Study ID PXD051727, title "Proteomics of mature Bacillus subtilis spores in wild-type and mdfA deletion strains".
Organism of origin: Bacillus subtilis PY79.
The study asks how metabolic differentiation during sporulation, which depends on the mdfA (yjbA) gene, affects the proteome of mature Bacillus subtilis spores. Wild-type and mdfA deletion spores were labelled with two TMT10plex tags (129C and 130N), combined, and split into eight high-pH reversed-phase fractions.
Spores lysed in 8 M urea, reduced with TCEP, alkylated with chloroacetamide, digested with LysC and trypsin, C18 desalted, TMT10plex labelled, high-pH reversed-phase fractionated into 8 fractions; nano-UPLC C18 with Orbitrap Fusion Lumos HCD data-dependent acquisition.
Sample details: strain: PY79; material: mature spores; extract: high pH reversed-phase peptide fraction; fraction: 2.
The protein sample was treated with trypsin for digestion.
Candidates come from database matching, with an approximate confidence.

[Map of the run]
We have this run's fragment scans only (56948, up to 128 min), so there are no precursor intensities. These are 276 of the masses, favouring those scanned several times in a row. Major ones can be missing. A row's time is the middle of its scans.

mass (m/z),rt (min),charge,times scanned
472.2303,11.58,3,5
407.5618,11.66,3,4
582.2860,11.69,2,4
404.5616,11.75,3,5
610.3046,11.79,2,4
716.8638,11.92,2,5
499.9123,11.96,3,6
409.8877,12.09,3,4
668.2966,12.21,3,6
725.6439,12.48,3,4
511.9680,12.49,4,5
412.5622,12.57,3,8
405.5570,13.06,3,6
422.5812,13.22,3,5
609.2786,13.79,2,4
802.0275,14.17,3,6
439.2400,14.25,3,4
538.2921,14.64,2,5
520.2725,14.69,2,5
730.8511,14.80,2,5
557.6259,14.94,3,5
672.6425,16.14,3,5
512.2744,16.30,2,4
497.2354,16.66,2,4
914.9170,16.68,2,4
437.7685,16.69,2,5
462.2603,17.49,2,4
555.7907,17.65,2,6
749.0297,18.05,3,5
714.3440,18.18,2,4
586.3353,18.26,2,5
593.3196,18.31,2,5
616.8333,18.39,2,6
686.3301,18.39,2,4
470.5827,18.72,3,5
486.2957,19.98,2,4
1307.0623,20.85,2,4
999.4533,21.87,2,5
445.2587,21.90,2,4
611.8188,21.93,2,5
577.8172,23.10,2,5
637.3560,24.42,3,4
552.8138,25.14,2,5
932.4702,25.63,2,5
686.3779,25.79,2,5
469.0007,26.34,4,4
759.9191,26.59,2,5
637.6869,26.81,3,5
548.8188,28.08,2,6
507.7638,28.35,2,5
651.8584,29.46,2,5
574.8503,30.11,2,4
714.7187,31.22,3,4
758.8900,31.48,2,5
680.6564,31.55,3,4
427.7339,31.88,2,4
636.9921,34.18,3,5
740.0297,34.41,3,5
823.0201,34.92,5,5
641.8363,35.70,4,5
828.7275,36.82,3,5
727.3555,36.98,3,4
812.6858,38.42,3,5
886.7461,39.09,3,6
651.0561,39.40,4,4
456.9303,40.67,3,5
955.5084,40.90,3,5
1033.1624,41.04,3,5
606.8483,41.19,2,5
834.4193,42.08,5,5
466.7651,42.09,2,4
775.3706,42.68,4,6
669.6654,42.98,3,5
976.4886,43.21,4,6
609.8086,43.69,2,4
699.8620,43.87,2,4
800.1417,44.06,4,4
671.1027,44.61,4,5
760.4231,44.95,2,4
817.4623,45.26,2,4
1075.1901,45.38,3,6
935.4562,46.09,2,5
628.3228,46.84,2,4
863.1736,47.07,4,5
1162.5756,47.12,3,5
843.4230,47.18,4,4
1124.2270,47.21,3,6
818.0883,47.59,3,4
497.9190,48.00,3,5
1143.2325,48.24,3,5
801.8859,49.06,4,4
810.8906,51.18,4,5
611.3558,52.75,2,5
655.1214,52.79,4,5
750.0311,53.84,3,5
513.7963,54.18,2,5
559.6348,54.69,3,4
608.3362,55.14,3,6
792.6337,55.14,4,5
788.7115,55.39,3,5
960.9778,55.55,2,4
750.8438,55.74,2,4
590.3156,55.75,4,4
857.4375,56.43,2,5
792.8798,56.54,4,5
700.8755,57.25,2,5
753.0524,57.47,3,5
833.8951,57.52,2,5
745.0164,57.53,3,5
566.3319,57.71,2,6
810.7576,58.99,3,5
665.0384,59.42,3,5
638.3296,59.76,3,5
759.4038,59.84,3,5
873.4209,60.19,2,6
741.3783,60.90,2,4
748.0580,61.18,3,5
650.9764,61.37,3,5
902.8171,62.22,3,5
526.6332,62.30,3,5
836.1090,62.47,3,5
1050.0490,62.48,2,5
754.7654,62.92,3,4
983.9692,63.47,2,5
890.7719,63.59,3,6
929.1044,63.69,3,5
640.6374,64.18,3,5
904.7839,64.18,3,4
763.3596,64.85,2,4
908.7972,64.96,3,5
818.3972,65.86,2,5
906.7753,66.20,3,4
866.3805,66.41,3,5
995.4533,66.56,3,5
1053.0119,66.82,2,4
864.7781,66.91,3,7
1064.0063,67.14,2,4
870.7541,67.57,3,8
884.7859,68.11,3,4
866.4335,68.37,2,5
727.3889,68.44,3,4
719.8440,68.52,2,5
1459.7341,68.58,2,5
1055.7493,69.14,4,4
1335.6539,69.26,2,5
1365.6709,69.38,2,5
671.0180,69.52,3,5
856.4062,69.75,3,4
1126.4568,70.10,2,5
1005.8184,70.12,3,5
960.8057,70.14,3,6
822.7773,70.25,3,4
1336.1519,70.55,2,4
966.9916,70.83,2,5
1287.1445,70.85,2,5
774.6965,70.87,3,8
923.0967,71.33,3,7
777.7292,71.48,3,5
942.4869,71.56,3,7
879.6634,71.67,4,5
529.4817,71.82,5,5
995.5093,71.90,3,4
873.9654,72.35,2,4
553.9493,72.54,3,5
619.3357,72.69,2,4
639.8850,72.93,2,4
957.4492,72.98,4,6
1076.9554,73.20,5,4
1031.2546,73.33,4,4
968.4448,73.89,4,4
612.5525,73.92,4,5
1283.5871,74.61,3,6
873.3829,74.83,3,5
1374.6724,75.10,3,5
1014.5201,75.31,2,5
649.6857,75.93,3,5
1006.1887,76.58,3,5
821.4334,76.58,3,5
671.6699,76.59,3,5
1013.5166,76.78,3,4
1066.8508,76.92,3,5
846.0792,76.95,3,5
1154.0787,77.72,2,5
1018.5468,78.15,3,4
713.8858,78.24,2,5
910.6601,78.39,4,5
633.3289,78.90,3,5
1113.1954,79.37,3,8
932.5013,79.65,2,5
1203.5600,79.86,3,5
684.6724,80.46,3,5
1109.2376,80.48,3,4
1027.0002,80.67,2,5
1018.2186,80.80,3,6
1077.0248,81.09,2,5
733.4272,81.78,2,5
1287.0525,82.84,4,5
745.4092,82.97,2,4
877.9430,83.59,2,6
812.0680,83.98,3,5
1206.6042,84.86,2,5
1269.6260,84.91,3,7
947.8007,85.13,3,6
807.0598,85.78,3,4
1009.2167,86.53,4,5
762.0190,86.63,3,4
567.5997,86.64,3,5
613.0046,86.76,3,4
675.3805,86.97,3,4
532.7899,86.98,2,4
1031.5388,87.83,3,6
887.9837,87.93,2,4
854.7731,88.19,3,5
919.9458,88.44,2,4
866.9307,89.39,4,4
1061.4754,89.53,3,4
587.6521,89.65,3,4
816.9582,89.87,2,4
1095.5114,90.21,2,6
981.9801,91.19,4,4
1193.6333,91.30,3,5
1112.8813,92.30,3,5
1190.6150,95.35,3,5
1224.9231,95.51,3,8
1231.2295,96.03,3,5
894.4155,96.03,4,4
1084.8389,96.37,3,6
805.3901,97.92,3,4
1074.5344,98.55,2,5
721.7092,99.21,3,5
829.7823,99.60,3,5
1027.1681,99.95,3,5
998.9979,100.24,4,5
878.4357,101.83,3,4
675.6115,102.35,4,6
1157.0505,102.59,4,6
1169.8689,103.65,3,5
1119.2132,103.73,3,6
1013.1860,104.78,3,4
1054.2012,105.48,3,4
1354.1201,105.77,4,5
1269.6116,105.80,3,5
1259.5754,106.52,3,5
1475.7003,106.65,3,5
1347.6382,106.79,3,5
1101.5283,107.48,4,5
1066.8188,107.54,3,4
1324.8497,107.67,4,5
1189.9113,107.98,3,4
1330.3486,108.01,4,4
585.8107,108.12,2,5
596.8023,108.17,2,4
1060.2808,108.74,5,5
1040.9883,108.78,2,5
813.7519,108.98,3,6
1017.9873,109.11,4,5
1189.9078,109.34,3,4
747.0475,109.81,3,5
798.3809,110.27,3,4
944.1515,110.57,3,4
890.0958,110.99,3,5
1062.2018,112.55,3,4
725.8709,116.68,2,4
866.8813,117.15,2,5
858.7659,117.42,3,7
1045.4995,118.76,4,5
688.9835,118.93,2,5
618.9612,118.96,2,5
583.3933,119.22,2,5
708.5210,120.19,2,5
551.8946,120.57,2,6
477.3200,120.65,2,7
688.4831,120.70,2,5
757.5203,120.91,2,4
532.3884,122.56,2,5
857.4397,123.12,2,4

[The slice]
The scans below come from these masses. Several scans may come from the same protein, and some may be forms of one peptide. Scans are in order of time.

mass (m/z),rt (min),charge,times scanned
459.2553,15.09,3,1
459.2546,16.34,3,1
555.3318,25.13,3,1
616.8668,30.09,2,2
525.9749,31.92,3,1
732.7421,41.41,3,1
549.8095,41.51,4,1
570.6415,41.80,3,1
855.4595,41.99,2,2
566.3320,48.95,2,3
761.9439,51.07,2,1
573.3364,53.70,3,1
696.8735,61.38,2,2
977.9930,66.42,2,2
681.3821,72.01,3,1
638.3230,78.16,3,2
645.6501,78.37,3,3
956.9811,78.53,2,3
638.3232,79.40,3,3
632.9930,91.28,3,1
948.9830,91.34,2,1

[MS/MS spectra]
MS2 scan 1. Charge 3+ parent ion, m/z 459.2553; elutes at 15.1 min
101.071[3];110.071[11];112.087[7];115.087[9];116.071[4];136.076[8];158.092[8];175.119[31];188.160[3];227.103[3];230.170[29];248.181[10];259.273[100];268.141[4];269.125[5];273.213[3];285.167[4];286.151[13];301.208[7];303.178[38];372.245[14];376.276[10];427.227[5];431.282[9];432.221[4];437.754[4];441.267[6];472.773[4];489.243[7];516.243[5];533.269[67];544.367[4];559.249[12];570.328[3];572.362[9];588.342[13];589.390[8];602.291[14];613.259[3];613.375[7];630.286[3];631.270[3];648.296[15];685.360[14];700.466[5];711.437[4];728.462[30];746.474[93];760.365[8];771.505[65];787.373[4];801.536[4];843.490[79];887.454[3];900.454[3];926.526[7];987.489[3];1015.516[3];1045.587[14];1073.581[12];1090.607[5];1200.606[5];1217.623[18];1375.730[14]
Matched peaks:
* 101.071 = imm. Q
* 112.087 = imm. R-NH3
* 158.092 = y1-NH3
* 175.119 = y1
* 230.170 = cleaved tag
* 273.213 = a1
* 285.167 = y2-H2O
* 286.151 = y2-NH3
* 301.208 = b1
* 303.178 = y2
* 372.245 = b2
* 431.282 = a3
* 432.221 = y3
* 441.267 = b3-H2O
* 472.773 = b7²⁺
* 516.243 = y4-NH3
* 533.269 = y4
* 544.367 = a4
* 572.362 = b4
* 630.286 = y5-H2O
* 631.270 = y5-NH3
* 648.296 = y5
* 700.466 = a5
* 711.437 = b5-NH3
* 728.462 = b5
* 787.373 = y6-NH3
* 843.490 = b6
* 900.454 = y7-NH3
* 926.526 = b7-H2O
* 987.489 = y8-NH3
* 1045.587 = a8
* 1073.581 = b8
Ranking:
- (tmt)-AASLRDTEQR: secure

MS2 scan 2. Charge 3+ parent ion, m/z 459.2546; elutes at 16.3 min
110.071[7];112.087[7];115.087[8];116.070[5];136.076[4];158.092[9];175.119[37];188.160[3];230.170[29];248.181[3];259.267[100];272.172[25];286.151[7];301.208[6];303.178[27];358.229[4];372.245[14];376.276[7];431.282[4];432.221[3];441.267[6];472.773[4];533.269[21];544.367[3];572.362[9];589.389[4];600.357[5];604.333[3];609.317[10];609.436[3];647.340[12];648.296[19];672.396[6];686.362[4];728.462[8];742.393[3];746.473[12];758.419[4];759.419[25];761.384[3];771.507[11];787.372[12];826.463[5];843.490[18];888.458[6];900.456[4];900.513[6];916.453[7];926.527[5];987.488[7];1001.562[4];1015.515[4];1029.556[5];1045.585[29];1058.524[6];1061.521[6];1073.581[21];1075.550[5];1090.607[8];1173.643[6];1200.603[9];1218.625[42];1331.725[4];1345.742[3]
Same precursor as scan 1. The peaks in common include scan 1's b6, b7²⁺, b8, y1, y2, y3, y4 and y5.
Matched peaks:
* 112.087 = imm. R-NH3
* 158.092 = y1-NH3
* 175.119 = y1
* 230.170 = cleaved tag
* 286.151 = y2-NH3
* 301.208 = b1
* 303.178 = y2
* 372.245 = b2
* 431.282 = a3
* 432.221 = y3
* 441.267 = b3-H2O
* 472.773 = b7²⁺
* 533.269 = y4
* 544.367 = a4
* 572.362 = b4
* 648.296 = y5
* 728.462 = b5
* 787.372 = y6-NH3
* 826.463 = b6-NH3
* 843.490 = b6
* 900.456 = y7-NH3
* 926.527 = b7-H2O
* 987.488 = y8-NH3
* 1045.585 = a8
* 1058.524 = y9-NH3
* 1073.581 = b8
* 1075.550 = y9
Ranking:
- (tmt)-AASLRDTEQR: secure

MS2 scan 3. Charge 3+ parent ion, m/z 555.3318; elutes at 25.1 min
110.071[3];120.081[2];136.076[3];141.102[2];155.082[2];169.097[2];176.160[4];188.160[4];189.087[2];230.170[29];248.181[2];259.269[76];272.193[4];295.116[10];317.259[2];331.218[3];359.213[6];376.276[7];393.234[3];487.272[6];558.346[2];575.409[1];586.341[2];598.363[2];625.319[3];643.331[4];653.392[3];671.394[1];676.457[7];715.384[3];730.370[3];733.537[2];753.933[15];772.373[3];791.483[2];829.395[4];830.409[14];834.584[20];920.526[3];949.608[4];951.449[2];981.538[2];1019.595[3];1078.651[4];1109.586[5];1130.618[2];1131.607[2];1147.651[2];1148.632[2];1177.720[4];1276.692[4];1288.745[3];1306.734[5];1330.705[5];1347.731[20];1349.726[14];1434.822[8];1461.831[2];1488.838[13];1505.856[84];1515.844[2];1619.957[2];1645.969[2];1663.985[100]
Matched peaks:
* 230.170 = cleaved tag
* 331.218 = a1
* 359.213 = b1
* 376.276 = y1
* 487.272 = b2
* 558.346 = a3
* 586.341 = b3
* 653.392 = y7²⁺
* 715.384 = b4
* 733.537 = y2
* 830.409 = b5
* 834.584 = y3
* 949.608 = y4
* 1078.651 = y5
* 1177.720 = y6
* 1288.745 = y7-NH3
* 1663.985 = precursor
Ranking:
- (tmt)-EQVEDTK(tmt)K(tmt): probable

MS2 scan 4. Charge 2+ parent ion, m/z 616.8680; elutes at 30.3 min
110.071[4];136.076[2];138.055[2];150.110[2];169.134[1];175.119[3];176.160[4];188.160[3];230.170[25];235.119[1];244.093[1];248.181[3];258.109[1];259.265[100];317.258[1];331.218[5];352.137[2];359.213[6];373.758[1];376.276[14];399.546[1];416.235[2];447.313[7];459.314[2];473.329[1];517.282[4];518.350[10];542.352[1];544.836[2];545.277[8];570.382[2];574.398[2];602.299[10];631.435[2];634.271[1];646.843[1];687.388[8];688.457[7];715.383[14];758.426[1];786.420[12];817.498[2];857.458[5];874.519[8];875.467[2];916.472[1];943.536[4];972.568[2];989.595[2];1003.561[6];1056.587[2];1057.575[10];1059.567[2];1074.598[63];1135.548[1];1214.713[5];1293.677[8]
Matched peaks:
* 230.170 = cleaved tag
* 244.093 = int(GEG)
* 331.218 = a1
* 359.213 = b1
* 376.276 = y1
* 416.235 = b2
* 447.313 = y2
* 517.282 = a3
* 518.350 = y3
* 545.277 = b3
* 602.299 = b4
* 631.435 = y4
* 687.388 = a5
* 688.457 = y5
* 715.383 = b5
* 758.426 = a6
* 786.420 = b6
* 817.498 = y6
* 857.458 = b7
* 874.519 = y7
Ranking:
- (tmt)-EGEGIAAK(tmt): secure

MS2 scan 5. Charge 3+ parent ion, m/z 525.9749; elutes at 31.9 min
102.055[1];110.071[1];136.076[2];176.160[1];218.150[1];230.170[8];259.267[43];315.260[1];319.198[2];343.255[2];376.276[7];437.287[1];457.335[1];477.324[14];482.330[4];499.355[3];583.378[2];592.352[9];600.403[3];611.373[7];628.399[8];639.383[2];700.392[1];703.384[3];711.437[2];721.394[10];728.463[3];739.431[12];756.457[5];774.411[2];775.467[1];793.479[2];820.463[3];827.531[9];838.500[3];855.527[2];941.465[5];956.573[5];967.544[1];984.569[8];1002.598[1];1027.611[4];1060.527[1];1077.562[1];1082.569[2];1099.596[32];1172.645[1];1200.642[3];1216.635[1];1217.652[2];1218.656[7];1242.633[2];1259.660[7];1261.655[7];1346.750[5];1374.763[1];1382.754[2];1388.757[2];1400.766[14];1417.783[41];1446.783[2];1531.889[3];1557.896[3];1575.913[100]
Matched peaks:
* 102.055 = imm. E
* 230.170 = cleaved tag
* 315.260 = a1
* 343.255 = b1
* 376.276 = y1
* 477.324 = y2
* 482.330 = b2-NH3
* 499.355 = b2
* 592.352 = y3
* 600.403 = a3
* 611.373 = b3-NH3
* 628.399 = b3
* 703.384 = y4-H2O
* 721.394 = y4
* 728.463 = a4
* 739.431 = b4-NH3
* 756.457 = b4
* 820.463 = y5
* 827.531 = a5
* 838.500 = b5-NH3
* 855.527 = b5
* 956.573 = a6
* 967.544 = b6-NH3
* 984.569 = b6
* 1077.562 = y7
* 1082.569 = b7-NH3
* 1099.596 = b7
* 1172.645 = a8
* 1200.642 = b8
* 1216.635 = y8-NH3
* 1575.913 = precursor
Ranking:
- (tmt)-LREQVEDTK(tmt): secure

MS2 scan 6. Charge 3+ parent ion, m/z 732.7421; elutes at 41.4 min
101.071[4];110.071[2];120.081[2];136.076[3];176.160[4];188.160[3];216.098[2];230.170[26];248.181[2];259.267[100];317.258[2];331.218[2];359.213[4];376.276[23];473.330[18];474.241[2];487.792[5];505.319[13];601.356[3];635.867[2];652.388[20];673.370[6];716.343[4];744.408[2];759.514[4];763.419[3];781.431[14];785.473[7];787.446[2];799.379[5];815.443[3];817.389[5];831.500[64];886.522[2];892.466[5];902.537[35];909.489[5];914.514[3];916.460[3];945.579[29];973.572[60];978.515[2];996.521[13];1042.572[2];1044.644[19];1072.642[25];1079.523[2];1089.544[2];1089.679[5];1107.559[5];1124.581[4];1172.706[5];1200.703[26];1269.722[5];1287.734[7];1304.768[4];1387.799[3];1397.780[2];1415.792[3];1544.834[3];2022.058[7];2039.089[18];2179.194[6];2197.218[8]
Matched peaks:
* 101.071 = imm. Q
* 120.081 = imm. F
* 216.098 = int(QS)
* 230.170 = cleaved tag
* 331.218 = a1
* 359.213 = b1
* 376.276 = y1
* 505.319 = y2
* 652.388 = y3
* 763.419 = y4-H2O
* 781.431 = y4
* 831.500 = b3
* 892.466 = y5-NH3
* 902.537 = b4
* 909.489 = y5
* 945.579 = a5
* 973.572 = b5
* 978.515 = y6-H2O
* 996.521 = y6
* 1044.644 = a6
* 1072.642 = b6
* 1107.559 = y7-NH3
* 1124.581 = y7
* 1172.706 = a7
* 1200.703 = b7
* 1269.722 = b8-H2O
* 1287.734 = b8
* 1387.799 = a9
* 1397.780 = b9-H2O
* 1415.792 = b9
* 1544.834 = b10
Ranking:
- (tmt)-EK(tmt)DAAVQSQEFEK(tmt): secure
Looks chimeric with: (tmt)-EDNQTVYGM(ox)QPSQPK(tmt), charge 3, m/z 732.70; its peaks: y2 473.330, b2 474.241, b4 716.343, y5 785.473, b5 817.389, b6 916.460, b7 1079.523

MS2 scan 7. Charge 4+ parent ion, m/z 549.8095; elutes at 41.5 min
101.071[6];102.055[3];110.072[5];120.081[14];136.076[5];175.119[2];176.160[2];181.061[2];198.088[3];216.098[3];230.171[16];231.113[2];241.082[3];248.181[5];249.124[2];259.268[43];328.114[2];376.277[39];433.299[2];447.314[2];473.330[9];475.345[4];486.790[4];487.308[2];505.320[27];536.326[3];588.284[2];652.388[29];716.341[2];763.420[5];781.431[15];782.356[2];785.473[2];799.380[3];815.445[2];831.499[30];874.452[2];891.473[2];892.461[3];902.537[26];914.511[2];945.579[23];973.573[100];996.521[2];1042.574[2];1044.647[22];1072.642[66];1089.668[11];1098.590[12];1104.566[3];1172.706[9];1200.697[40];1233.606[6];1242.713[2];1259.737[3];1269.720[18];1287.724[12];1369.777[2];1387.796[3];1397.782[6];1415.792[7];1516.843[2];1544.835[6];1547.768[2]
The same neutral mass as scan 6, at another charge and at about the same time. Shared peaks include that scan's b8, b9, b10, y1, y2, y3, y4 and y6.
Matched peaks:
* 101.071 = imm. Q
* 102.055 = imm. E
* 120.081 = imm. F
* 198.088 = int(QS-H2O)
* 216.098 = int(QS)
* 230.171 = cleaved tag
* 376.277 = y1
* 487.308 = y2-H2O
* 505.320 = y2
* 652.388 = y3
* 763.420 = y4-H2O
* 781.431 = y4
* 831.499 = b3
* 891.473 = y5-H2O
* 892.461 = y5-NH3
* 902.537 = b4
* 945.579 = a5
* 973.573 = b5
* 996.521 = y6
* 1044.647 = a6
* 1072.642 = b6
* 1172.706 = a7
* 1200.697 = b7
* 1259.737 = a8
* 1269.720 = b8-H2O
* 1287.724 = b8
* 1387.796 = a9
* 1397.782 = b9-H2O
* 1415.792 = b9
* 1516.843 = a10
* 1544.835 = b10
Ranking:
- (tmt)-EK(tmt)DAAVQSQEFEK(tmt): secure

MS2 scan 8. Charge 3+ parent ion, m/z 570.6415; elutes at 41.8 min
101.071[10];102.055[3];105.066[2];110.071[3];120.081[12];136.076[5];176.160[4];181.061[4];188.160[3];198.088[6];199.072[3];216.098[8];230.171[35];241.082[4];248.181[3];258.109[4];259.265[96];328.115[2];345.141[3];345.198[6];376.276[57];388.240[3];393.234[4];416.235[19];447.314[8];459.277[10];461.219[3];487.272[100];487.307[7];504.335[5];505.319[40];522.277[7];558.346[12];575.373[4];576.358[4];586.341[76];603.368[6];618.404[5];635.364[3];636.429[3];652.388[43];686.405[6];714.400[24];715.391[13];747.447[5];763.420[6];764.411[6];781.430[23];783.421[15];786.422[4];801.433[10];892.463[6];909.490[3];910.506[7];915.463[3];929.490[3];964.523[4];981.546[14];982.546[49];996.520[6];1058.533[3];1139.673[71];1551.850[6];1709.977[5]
Compared with scan 6, this peptide measures about 486.30 Da lighter. Recurring here: scan 6's y1, y2, y3, y4, y5 and y6. Moved by the same mass: scan 6's b3 to 345.198 (b1 here), b4 to 416.235 (b2 here), b5 to 487.272 (b3 here), b6 to 586.341 (b4 here), b7 to 714.400 (b5 here).
Matched peaks:
* 101.071 = imm. Q
* 102.055 = imm. E
* 120.081 = imm. F
* 198.088 = int(QS-H2O)
* 216.098 = int(QS)
* 230.171 = cleaved tag
* 258.109 = int(QE)
* 345.141 = int(SQE)
* 345.198 = b1
* 376.276 = y1
* 388.240 = a2
* 416.235 = b2
* 459.277 = a3
* 487.272 = b3
* 487.307 = y2-H2O
* 505.319 = y2
* 558.346 = a4
* 586.341 = b4
* 635.364 = y3-NH3
* 652.388 = y3
* 686.405 = a5
* 714.400 = b5
* 763.420 = y4-H2O
* 764.411 = y4-NH3
* 781.430 = y4
* 783.421 = b6-H2O
* 801.433 = b6
* 892.463 = y5-NH3
* 909.490 = y5
* 929.490 = b7
* 996.520 = y6
* 1058.533 = b8
Ranking:
- (tmt)-DAAVQSQEFEK(tmt): secure

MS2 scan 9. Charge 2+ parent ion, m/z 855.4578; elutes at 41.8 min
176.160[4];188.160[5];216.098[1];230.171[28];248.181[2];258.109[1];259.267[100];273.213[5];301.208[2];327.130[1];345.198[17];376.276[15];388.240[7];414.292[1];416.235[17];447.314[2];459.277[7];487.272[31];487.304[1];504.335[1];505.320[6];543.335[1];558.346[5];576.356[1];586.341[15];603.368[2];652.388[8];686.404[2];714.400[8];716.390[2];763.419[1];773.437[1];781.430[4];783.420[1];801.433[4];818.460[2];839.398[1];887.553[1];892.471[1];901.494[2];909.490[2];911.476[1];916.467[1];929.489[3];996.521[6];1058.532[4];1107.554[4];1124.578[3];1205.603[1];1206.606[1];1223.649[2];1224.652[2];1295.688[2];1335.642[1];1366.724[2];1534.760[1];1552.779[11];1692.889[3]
The same neutral mass as scan 8, in a different charge state and at about the same time. Shared peaks include scan 8's b7, b8, y1, y2, y3, y4, y5 and y6.
Matched peaks:
* 216.098 = int(QS)
* 230.171 = cleaved tag
* 258.109 = int(QE)
* 345.198 = b1
* 376.276 = y1
* 388.240 = a2
* 416.235 = b2
* 459.277 = a3
* 487.272 = b3
* 487.304 = y2-H2O
* 505.320 = y2
* 558.346 = a4
* 586.341 = b4
* 652.388 = y3
* 686.404 = a5
* 714.400 = b5
* 763.419 = y4-H2O
* 773.437 = a6
* 781.430 = y4
* 783.420 = b6-H2O
* 801.433 = b6
* 892.471 = y5-NH3
* 901.494 = a7
* 909.490 = y5
* 911.476 = b7-H2O
* 929.489 = b7
* 996.521 = y6
* 1058.532 = b8
* 1107.554 = y7-NH3
* 1124.578 = y7
* 1205.603 = b9
* 1206.606 = b9 isotope
* 1223.649 = y8
* 1224.652 = y8 isotope
Ranking:
- (tmt)-DAAVQSQEFEK(tmt): secure

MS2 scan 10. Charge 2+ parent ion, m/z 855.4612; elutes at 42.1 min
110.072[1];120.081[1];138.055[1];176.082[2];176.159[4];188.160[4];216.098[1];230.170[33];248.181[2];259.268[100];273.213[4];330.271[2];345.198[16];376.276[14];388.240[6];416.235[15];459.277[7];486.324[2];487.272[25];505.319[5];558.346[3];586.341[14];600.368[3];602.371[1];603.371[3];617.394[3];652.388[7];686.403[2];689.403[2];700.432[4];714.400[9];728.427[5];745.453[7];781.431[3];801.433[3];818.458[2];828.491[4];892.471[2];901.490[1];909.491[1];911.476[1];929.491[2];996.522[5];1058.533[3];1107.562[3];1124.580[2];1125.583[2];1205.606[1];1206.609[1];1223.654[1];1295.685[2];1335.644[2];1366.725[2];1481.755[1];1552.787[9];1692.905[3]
Same neutral mass as scan 8, in a different charge state and at about the same time. Recurring here: scan 8's b7, b8, y1, y2, y3, y4, y5 and y6.
Matched peaks:
* 120.081 = imm. F
* 216.098 = int(QS)
* 230.170 = cleaved tag
* 345.198 = b1
* 376.276 = y1
* 388.240 = a2
* 416.235 = b2
* 459.277 = a3
* 487.272 = b3
* 505.319 = y2
* 558.346 = a4
* 586.341 = b4
* 652.388 = y3
* 686.403 = a5
* 714.400 = b5
* 781.431 = y4
* 801.433 = b6
* 892.471 = y5-NH3
* 901.490 = a7
* 909.491 = y5
* 911.476 = b7-H2O
* 929.491 = b7
* 996.522 = y6
* 1058.533 = b8
* 1107.562 = y7-NH3
* 1124.580 = y7
* 1125.583 = y7 isotope
* 1205.606 = b9
* 1206.609 = b9 isotope
* 1223.654 = y8
Ranking:
- (tmt)-DAAVQSQEFEK(tmt): secure

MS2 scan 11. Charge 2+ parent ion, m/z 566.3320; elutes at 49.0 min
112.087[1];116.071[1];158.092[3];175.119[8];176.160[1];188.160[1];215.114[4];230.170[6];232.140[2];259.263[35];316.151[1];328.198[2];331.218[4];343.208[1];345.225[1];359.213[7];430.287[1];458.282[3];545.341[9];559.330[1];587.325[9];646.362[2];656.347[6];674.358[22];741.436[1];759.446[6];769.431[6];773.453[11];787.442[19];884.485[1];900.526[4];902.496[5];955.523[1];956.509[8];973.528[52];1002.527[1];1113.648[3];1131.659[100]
Matched peaks:
* 112.087 = imm. R-NH3
* 158.092 = y1-NH3
* 175.119 = y1
* 215.114 = y2-NH3
* 230.170 = cleaved tag
* 232.140 = y2
* 316.151 = int(VES)
* 328.198 = y3-NH3
* 331.218 = a1
* 345.225 = y3
* 359.213 = b1
* 430.287 = a2
* 458.282 = b2
* 545.341 = y5
* 559.330 = a3
* 587.325 = b3
* 646.362 = a4
* 656.347 = b4-H2O
* 674.358 = b4
* 759.446 = a5
* 769.431 = b5-H2O
* 773.453 = y7
* 787.442 = b5
* 900.526 = b6
* 1131.659 = precursor
Ranking:
- (tmt)-EVESLIGR: secure

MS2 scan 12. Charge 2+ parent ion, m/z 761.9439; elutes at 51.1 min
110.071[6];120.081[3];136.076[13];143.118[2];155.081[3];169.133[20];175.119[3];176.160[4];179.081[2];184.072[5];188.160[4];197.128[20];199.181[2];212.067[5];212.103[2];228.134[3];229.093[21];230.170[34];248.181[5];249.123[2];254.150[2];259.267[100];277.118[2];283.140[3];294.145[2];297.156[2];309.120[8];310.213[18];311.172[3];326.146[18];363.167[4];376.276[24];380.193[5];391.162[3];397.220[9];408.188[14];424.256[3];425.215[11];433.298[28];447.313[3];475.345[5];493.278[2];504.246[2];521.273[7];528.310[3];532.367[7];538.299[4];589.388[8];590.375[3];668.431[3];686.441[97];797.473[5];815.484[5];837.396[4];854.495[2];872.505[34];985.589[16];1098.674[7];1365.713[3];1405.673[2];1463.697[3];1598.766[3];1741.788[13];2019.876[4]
Matched peaks:
* 155.081 = int(PG)
* 169.133 = int(PV-CO)
* 197.128 = int(PV)
* 212.067 = b2-NH3
* 212.103 = int(NP)
* 229.093 = b2
* 230.170 = cleaved tag
* 254.150 = int(PGV)
* 309.120 = b3-NH3
* 310.213 = int(PVL)
* 311.172 = int(NPV)
* 326.146 = b3
* 376.276 = y1
* 397.220 = a4
* 408.188 = b4-NH3
* 424.256 = int(NPVL)
* 425.215 = b4
* 433.298 = y2
* 521.273 = b5-NH3
* 532.367 = y3
* 538.299 = b5
* 589.388 = y4
* 590.375 = y10-H2O²⁺
* 686.441 = y5
* 797.473 = y6-H2O
* 815.484 = y6
* 854.495 = y7-H2O
* 872.505 = y7
* 985.589 = y8
* 1098.674 = y9
Ranking:
- NNPVLIGEPGVGK(tmt): secure

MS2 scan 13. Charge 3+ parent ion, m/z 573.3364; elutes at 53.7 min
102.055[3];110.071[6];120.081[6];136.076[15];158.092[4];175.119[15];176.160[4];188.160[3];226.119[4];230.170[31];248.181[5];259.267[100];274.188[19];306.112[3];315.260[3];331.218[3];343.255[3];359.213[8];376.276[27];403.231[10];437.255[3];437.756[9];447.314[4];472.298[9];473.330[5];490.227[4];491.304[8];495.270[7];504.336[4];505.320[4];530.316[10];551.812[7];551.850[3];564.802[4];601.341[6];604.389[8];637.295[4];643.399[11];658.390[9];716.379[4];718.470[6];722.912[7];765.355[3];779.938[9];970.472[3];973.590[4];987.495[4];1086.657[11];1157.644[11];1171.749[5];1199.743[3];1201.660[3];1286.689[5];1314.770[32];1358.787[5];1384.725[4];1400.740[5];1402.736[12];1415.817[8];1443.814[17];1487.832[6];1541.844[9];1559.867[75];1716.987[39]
Matched peaks:
* 102.055 = imm. E
* 158.092 = y1-NH3
* 175.119 = y1
* 230.170 = cleaved tag
* 274.188 = y2
* 331.218 = a1
* 359.213 = b1
* 403.231 = y3
* 472.298 = b2
* 601.341 = b3
* 1086.657 = b5
* 1171.749 = a6
* 1199.743 = b6
* 1314.770 = b7
* 1358.787 = y9
* 1415.817 = a8
* 1443.814 = b8
* 1716.987 = precursor
Ranking:
- (tmt)-ELEQK(tmt)LDEVR selected as M+1: secure

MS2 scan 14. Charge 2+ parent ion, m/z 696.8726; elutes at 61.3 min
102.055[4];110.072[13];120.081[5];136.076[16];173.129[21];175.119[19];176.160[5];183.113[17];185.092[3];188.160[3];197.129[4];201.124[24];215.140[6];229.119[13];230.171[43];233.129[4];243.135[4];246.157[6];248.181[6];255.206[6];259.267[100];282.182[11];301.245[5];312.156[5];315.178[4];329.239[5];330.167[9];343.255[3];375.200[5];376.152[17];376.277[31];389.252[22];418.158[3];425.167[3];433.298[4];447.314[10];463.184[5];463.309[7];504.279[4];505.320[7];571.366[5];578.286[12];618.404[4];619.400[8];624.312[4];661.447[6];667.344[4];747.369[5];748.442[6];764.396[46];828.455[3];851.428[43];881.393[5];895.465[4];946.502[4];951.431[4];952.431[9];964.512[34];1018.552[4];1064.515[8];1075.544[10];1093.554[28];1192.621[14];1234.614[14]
Matched peaks:
* 102.055 = imm. E
* 175.119 = y1
* 230.171 = cleaved tag
* 246.157 = y2
* 301.245 = a1
* 329.239 = b1
* 375.200 = y3
* 571.366 = b3
Ranking:
- (tmt)-VIELSMDEAR selected as M+1: uncertain

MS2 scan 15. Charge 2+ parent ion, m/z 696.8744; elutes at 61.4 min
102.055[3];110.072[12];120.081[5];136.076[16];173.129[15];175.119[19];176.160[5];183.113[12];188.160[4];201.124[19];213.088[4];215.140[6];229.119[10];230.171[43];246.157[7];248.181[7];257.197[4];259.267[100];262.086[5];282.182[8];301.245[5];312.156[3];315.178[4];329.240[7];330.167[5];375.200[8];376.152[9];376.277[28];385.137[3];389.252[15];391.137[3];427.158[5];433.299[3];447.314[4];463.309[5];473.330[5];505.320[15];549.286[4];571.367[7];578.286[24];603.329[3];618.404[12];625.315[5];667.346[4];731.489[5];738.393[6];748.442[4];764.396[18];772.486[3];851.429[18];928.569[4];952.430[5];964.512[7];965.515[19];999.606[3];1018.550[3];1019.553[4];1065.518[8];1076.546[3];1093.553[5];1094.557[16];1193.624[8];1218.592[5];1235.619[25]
Matched peaks:
* 102.055 = imm. E
* 175.119 = y1
* 230.171 = cleaved tag
* 246.157 = y2
* 301.245 = a1
* 329.240 = b1
* 375.200 = y3
* 571.367 = b3
Ranking:
- (tmt)-VIELSMDEAR selected as M+1: uncertain

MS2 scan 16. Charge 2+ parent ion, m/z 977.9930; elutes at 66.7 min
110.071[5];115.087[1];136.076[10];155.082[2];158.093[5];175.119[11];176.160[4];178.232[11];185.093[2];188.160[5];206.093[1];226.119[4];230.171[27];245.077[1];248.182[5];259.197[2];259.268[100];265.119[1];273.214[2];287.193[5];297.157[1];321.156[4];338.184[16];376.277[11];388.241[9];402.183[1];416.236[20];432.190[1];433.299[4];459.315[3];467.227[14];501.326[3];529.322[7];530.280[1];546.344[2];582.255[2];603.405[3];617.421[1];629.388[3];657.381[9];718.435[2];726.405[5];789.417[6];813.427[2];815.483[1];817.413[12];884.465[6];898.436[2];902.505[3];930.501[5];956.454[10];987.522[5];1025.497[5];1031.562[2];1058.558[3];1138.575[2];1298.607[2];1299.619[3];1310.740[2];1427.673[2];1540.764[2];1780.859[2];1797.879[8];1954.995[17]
Matched peaks:
* 136.076 = imm. Y
* 158.093 = y1-NH3
* 175.119 = y1
* 230.171 = cleaved tag
* 259.197 = a1
* 287.193 = b1
* 321.156 = y2-NH3
* 338.184 = y2
* 388.241 = a2
* 402.183 = int(LQC(cam))
* 416.236 = b2
* 467.227 = y3
* 501.326 = a3
* 529.322 = b3
* 582.255 = y4
* 629.388 = a4
* 657.381 = b4
* 789.417 = a5
* 817.413 = b5
* 902.505 = a6
* 930.501 = b6
* 987.522 = b7
* 1025.497 = y9
* 1058.558 = b8
* 1138.575 = y10
* 1298.607 = y11
* 1780.859 = b14
* 1954.995 = precursor
Ranking:
- (tmt)-GELQC(cam)IGATTLDEYR: secure

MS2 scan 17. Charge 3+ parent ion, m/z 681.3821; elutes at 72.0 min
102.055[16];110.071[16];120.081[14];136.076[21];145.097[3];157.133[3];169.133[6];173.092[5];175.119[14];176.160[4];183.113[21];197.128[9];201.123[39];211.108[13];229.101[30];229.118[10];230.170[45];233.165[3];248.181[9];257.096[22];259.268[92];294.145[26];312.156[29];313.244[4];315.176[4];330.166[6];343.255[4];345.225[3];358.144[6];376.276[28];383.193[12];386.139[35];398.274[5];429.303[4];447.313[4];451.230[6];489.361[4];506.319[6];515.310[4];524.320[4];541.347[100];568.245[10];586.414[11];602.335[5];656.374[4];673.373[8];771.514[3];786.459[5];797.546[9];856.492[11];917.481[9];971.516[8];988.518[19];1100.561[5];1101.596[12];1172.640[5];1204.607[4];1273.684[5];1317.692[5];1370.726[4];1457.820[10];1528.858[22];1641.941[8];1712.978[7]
Matched peaks:
* 102.055 = imm. E
* 175.119 = y1
* 201.123 = a2
* 211.108 = b2-H2O
* 229.118 = b2
* 230.170 = cleaved tag
* 312.156 = b3-H2O
* 330.166 = b3
* 345.225 = y3
* 383.193 = b4-H2O
* 524.320 = y5-NH3
* 541.347 = y5
* 602.335 = int(K(tmt)ED)
* 656.374 = y6
* 673.373 = int(AK(tmt)ED)
* 856.492 = y8
* 971.516 = y9
* 1100.561 = y10
* 1273.684 = b10
* 1457.820 = y11
* 1528.858 = y12
* 1641.941 = y13
* 1712.978 = y14
Ranking:
- DLTAIAK(tmt)EDSLDPVIGR: secure

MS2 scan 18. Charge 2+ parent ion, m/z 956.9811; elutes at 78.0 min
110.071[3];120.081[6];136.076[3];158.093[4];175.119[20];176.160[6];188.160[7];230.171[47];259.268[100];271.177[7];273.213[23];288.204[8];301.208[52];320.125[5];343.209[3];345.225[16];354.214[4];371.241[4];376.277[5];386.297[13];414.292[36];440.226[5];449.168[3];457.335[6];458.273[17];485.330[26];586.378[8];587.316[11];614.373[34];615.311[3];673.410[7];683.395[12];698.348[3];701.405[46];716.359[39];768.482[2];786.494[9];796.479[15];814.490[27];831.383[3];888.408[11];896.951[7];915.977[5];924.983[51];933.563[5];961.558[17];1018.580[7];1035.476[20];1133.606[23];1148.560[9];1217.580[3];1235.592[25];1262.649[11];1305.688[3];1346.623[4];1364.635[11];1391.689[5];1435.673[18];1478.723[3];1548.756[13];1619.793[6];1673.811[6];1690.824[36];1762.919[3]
Matched peaks:
* 120.081 = imm. F
* 158.093 = y1-NH3
* 175.119 = y1
* 230.171 = cleaved tag
* 271.177 = y2-NH3
* 273.213 = a1
* 288.204 = y2
* 301.208 = b1
* 320.125 = int(FGD)
* 371.241 = y3-CH4SO
* 386.297 = a2
* 414.292 = b2
* 449.168 = int(FGDE)
* 457.335 = a3
* 458.273 = y4-CH4SO
* 485.330 = b3
* 586.378 = a4
* 587.316 = y5-CH4SO
* 614.373 = b4
* 673.410 = a5
* 683.395 = b5-H2O
* 701.405 = b5
* 716.359 = y6-CH4SO
* 786.494 = a6
* 796.479 = b6-H2O
* 814.490 = b6
* 831.383 = y7-CH4SO
* 888.408 = y8-CH4SO
* 924.983 = precursor-CH4SO²⁺
* 933.563 = a7
* 961.558 = b7
* 1018.580 = b8
* 1035.476 = y9-CH4SO
* 1133.606 = b9
* 1148.560 = y10-CH4SO
* 1235.592 = y11-CH4SO
* 1262.649 = b10
* 1364.635 = y12-CH4SO
* 1391.689 = b11
* 1435.673 = y13-CH4SO
* 1478.723 = b12
* 1548.756 = y14-CH4SO
Ranking:
- (tmt)-ALAESIFGDEESM(ox)IR: secure

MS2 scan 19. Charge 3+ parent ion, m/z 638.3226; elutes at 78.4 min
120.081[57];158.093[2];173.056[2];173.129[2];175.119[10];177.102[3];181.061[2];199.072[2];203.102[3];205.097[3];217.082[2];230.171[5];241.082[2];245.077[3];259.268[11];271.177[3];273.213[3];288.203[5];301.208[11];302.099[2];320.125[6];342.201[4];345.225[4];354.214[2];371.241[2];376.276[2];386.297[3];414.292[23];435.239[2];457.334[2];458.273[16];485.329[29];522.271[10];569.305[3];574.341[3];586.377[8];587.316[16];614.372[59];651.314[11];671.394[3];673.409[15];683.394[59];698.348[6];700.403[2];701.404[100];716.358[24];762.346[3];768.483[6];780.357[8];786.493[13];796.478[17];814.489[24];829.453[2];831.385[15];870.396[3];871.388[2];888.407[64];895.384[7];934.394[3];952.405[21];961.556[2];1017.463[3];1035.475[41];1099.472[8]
Same neutral mass as scan 18, at another charge and at about the same time. Recurring here: that scan's b2, b3, b4, b5, b6, b7, y1 and y2.
Matched peaks:
* 120.081 = imm. F
* 158.093 = y1-NH3
* 173.056 = int(GD)
* 175.119 = y1
* 177.102 = int(FG-CO)
* 199.072 = int(ES-H2O)
* 205.097 = int(FG)
* 217.082 = int(ES)
* 230.171 = cleaved tag
* 245.077 = int(DE)
* 271.177 = y2-NH3
* 273.213 = a1
* 288.203 = y2
* 301.208 = b1
* 302.099 = int(GDE)
* 320.125 = int(FGD)
* 371.241 = y3-CH4SO
* 386.297 = a2
* 414.292 = b2
* 435.239 = y3
* 457.334 = a3
* 458.273 = y4-CH4SO
* 485.329 = b3
* 522.271 = y4
* 586.377 = a4
* 587.316 = y5-CH4SO
* 614.372 = b4
* 651.314 = y5
* 673.409 = a5
* 683.394 = b5-H2O
* 701.404 = b5
* 716.358 = y6-CH4SO
* 762.346 = y6-H2O
* 780.357 = y6
* 786.493 = a6
* 796.478 = b6-H2O
* 814.489 = b6
* 831.385 = y7-CH4SO
* 888.407 = y8-CH4SO
* 895.384 = y7
* 934.394 = y8-H2O
* 952.405 = y8
* 961.556 = b7
* 1035.475 = y9-CH4SO
* 1099.472 = y9
Ranking:
- (tmt)-ALAESIFGDEESM(ox)IR: secure

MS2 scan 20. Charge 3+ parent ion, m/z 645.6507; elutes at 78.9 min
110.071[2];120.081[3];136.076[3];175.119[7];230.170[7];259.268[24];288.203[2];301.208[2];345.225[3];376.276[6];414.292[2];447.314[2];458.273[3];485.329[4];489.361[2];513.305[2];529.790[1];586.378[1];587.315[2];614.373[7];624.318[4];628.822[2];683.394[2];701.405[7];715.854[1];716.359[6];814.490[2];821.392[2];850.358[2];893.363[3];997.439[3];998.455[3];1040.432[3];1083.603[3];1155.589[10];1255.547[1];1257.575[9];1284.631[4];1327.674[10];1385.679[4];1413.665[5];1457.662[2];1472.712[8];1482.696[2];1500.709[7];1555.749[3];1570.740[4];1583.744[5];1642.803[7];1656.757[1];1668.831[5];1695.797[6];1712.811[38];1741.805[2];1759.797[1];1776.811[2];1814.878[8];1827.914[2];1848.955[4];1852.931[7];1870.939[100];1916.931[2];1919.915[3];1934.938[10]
Against scan 18, this peptide measures about 21.98 Da heavier. The peaks in common include scan 18's b1, b2, b3, b4, b5, b6, y1 and y2. Shifted by that mass: that scan's b9 to 1155.589, b10 to 1284.631, b11 to 1413.665, b12 to 1500.709.
Matched peaks:
* 120.081 = imm. F
* 175.119 = y1
* 230.170 = cleaved tag
* 288.203 = y2
* 301.208 = b1
* 414.292 = b2
* 458.273 = y4-CH4SO
* 485.329 = b3
* 586.378 = a4
* 587.315 = y5-CH4SO
* 614.373 = b4
* 624.318 = precursor-CH4SO³⁺
* 683.394 = b5-H2O
* 701.405 = b5
* 716.359 = y6-CH4SO
* 814.490 = b6
* 1155.589 = b9
* 1257.575 = y11-CH4SO
* 1284.631 = b10
* 1385.679 = a11
* 1413.665 = b11
* 1457.662 = y13-CH4SO
* 1472.712 = a12
* 1482.696 = b12-H2O
* 1500.709 = b12
* 1570.740 = y14-CH4SO
* 1583.744 = b13-CH4SO
* 1934.938 = precursor
Ranking:
- (tmt)-ALAESIFGDEESM(ox)IR plus a sodium ion in place of a proton (+21.982 Da), site not determined: probable

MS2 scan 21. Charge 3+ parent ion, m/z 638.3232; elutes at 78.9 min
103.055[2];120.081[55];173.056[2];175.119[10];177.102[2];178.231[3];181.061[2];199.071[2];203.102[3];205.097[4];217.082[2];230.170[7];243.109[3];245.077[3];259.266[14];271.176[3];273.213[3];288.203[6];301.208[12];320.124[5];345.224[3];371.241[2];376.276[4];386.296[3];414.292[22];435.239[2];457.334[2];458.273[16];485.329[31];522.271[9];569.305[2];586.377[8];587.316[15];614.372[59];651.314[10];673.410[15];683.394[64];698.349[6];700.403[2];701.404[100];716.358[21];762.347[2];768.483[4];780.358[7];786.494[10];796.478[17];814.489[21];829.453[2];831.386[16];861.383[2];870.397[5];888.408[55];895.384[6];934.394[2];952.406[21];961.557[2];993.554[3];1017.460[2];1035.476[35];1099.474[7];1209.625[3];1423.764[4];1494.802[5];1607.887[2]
Same neutral mass as scan 18, at another charge. Recurring here: scan 18's b2, b3, b4, b5, b6, b7, y1 and y2.
Matched peaks:
* 120.081 = imm. F
* 173.056 = int(GD)
* 175.119 = y1
* 177.102 = int(FG-CO)
* 199.071 = int(ES-H2O)
* 205.097 = int(FG)
* 217.082 = int(ES)
* 230.170 = cleaved tag
* 245.077 = int(DE)
* 271.176 = y2-NH3
* 273.213 = a1
* 288.203 = y2
* 301.208 = b1
* 320.124 = int(FGD)
* 371.241 = y3-CH4SO
* 386.296 = a2
* 414.292 = b2
* 435.239 = y3
* 457.334 = a3
* 458.273 = y4-CH4SO
* 485.329 = b3
* 522.271 = y4
* 586.377 = a4
* 587.316 = y5-CH4SO
* 614.372 = b4
* 651.314 = y5
* 673.410 = a5
* 683.394 = b5-H2O
* 701.404 = b5
* 716.358 = y6-CH4SO
* 762.347 = y6-H2O
* 780.358 = y6
* 786.494 = a6
* 796.478 = b6-H2O
* 814.489 = b6
* 831.386 = y7-CH4SO
* 888.408 = y8-CH4SO
* 895.384 = y7
* 934.394 = y8-H2O
* 952.406 = y8
* 961.557 = b7
* 1035.476 = y9-CH4SO
* 1099.474 = y9
Ranking:
- (tmt)-ALAESIFGDEESM(ox)IR: secure

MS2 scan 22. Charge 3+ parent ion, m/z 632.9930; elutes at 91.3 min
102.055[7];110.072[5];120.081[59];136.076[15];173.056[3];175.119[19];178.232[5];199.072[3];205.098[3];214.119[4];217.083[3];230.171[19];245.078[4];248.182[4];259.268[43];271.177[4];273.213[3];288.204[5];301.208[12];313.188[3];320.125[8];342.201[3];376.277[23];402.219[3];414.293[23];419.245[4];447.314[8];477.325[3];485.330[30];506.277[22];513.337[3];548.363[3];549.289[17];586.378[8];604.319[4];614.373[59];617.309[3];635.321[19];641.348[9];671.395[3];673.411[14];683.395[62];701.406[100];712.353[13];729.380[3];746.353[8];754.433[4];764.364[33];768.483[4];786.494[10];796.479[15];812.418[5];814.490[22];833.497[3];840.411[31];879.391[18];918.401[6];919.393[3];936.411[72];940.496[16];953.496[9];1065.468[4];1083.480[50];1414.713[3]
Relative to scan 19, the neutral mass is about 15.99 Da lighter. The peaks in common include scan 19's b1, b2, b3, b4, b5, b6, y1 and y2. Moved by the same mass: that scan's y3 to 419.245, y4 to 506.277, y5 to 635.321, y6 to 764.364, y7 to 879.391.
Matched peaks:
* 102.055 = imm. E
* 120.081 = imm. F
* 173.056 = int(GD)
* 175.119 = y1
* 199.072 = int(ES-H2O)
* 205.098 = int(FG)
* 217.083 = int(ES)
* 230.171 = cleaved tag
* 245.078 = int(DE)
* 271.177 = y2-NH3
* 273.213 = a1
* 288.204 = y2
* 301.208 = b1
* 320.125 = int(FGD)
* 402.219 = y3-NH3
* 414.293 = b2
* 419.245 = y3
* 485.330 = b3
* 506.277 = y4
* 586.378 = a4
* 614.373 = b4
* 617.309 = y5-H2O
* 635.321 = y5
* 673.411 = a5
* 683.395 = b5-H2O
* 701.406 = b5
* 746.353 = y6-H2O
* 764.364 = y6
* 786.494 = a6
* 796.479 = b6-H2O
* 814.490 = b6
* 879.391 = y7
* 918.401 = y8-H2O
* 919.393 = y8-NH3
* 936.411 = y8
* 1065.468 = y9-H2O
* 1083.480 = y9
Ranking:
- (tmt)-ALAESIFGDEESMIR: secure

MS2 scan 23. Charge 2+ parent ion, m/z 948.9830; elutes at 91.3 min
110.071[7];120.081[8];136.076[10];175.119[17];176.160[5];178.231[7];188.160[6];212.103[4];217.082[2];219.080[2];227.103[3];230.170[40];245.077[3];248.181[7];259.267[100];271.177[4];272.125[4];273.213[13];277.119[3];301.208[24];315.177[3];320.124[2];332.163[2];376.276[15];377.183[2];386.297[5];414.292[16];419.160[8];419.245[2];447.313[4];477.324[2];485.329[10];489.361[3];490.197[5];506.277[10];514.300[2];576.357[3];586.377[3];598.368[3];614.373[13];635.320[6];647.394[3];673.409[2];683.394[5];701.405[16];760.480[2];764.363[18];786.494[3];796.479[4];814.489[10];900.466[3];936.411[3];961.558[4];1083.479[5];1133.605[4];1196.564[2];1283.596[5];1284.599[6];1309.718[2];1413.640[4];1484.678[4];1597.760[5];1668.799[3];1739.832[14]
The same neutral mass as scan 22, in a different charge state and at about the same time. Recurring here: scan 22's b6, y1, y3, y4, y5, y6, y8 and y9.
Matched peaks:
* 120.081 = imm. F
* 175.119 = y1
* 230.170 = cleaved tag
* 271.177 = y2-NH3
* 273.213 = a1
* 301.208 = b1
* 320.124 = int(FGD)
* 332.163 = int(SMI)
* 386.297 = a2
* 414.292 = b2
* 419.245 = y3
* 485.329 = b3
* 506.277 = y4
* 586.377 = a4
* 614.373 = b4
* 635.320 = y5
* 673.409 = a5
* 683.394 = b5-H2O
* 701.405 = b5
* 764.363 = y6
* 786.494 = a6
* 796.479 = b6-H2O
* 814.489 = b6
* 936.411 = y8
* 961.558 = b7
* 1083.479 = y9
* 1133.605 = b9
* 1196.564 = y10
* 1283.596 = y11
* 1284.599 = y11 isotope
Ranking:
- (tmt)-ALAESIFGDEESMIR: secure

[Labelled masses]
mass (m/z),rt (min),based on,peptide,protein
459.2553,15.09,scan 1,(tmt)-AASLRDTEQR,clpC
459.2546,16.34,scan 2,(tmt)-AASLRDTEQR,clpC
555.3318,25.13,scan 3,(tmt)-EQVEDTK(tmt)K(tmt),clpC
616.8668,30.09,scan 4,(tmt)-EGEGIAAK(tmt),clpC
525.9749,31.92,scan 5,(tmt)-LREQVEDTK(tmt),clpC
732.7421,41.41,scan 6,(tmt)-EK(tmt)DAAVQSQEFEK(tmt),clpC
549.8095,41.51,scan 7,(tmt)-EK(tmt)DAAVQSQEFEK(tmt),clpC
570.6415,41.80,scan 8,(tmt)-DAAVQSQEFEK(tmt),clpC
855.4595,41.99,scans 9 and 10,(tmt)-DAAVQSQEFEK(tmt),clpC
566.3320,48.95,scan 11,(tmt)-EVESLIGR,clpC
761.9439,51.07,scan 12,NNPVLIGEPGVGK(tmt),clpC (or a close relative)
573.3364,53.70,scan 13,(tmt)-ELEQK(tmt)LDEVR selected as M+1,clpC
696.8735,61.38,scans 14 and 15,(tmt)-VIELSMDEAR selected as M+1 (uncertain),"clpC, if the peptide is right"
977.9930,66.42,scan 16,(tmt)-GELQC(cam)IGATTLDEYR,clpC
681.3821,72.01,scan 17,DLTAIAK(tmt)EDSLDPVIGR,clpC
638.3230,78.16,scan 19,(tmt)-ALAESIFGDEESM(ox)IR,clpC
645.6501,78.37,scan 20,(tmt)-ALAESIFGDEESM(ox)IR with a sodium ion in place of a proton (+21.982 Da) (unlocalised),clpC
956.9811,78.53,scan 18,(tmt)-ALAESIFGDEESM(ox)IR,clpC
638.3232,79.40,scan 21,(tmt)-ALAESIFGDEESM(ox)IR,clpC
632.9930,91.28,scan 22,(tmt)-ALAESIFGDEESMIR,clpC
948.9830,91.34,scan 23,(tmt)-ALAESIFGDEESMIR,clpC

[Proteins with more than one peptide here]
- Scans 1, 2, 3, 4, 5, 6, 7, 8, 9, 10, 11, 12, 13, 16, 17, 18, 19, 20, 21, 22 and 23: 12 peptides of Negative regulator of genetic competence ClpC/MecB (clpC, P37571). These scans cover residues 41-48, 63-70, 169-185, 202-214, 307-321, 415-424, 426-458 and 557-571 of its 810 residues. 1 of the peptides could also come from a close relative. Scans 14 and 15 may belong here too.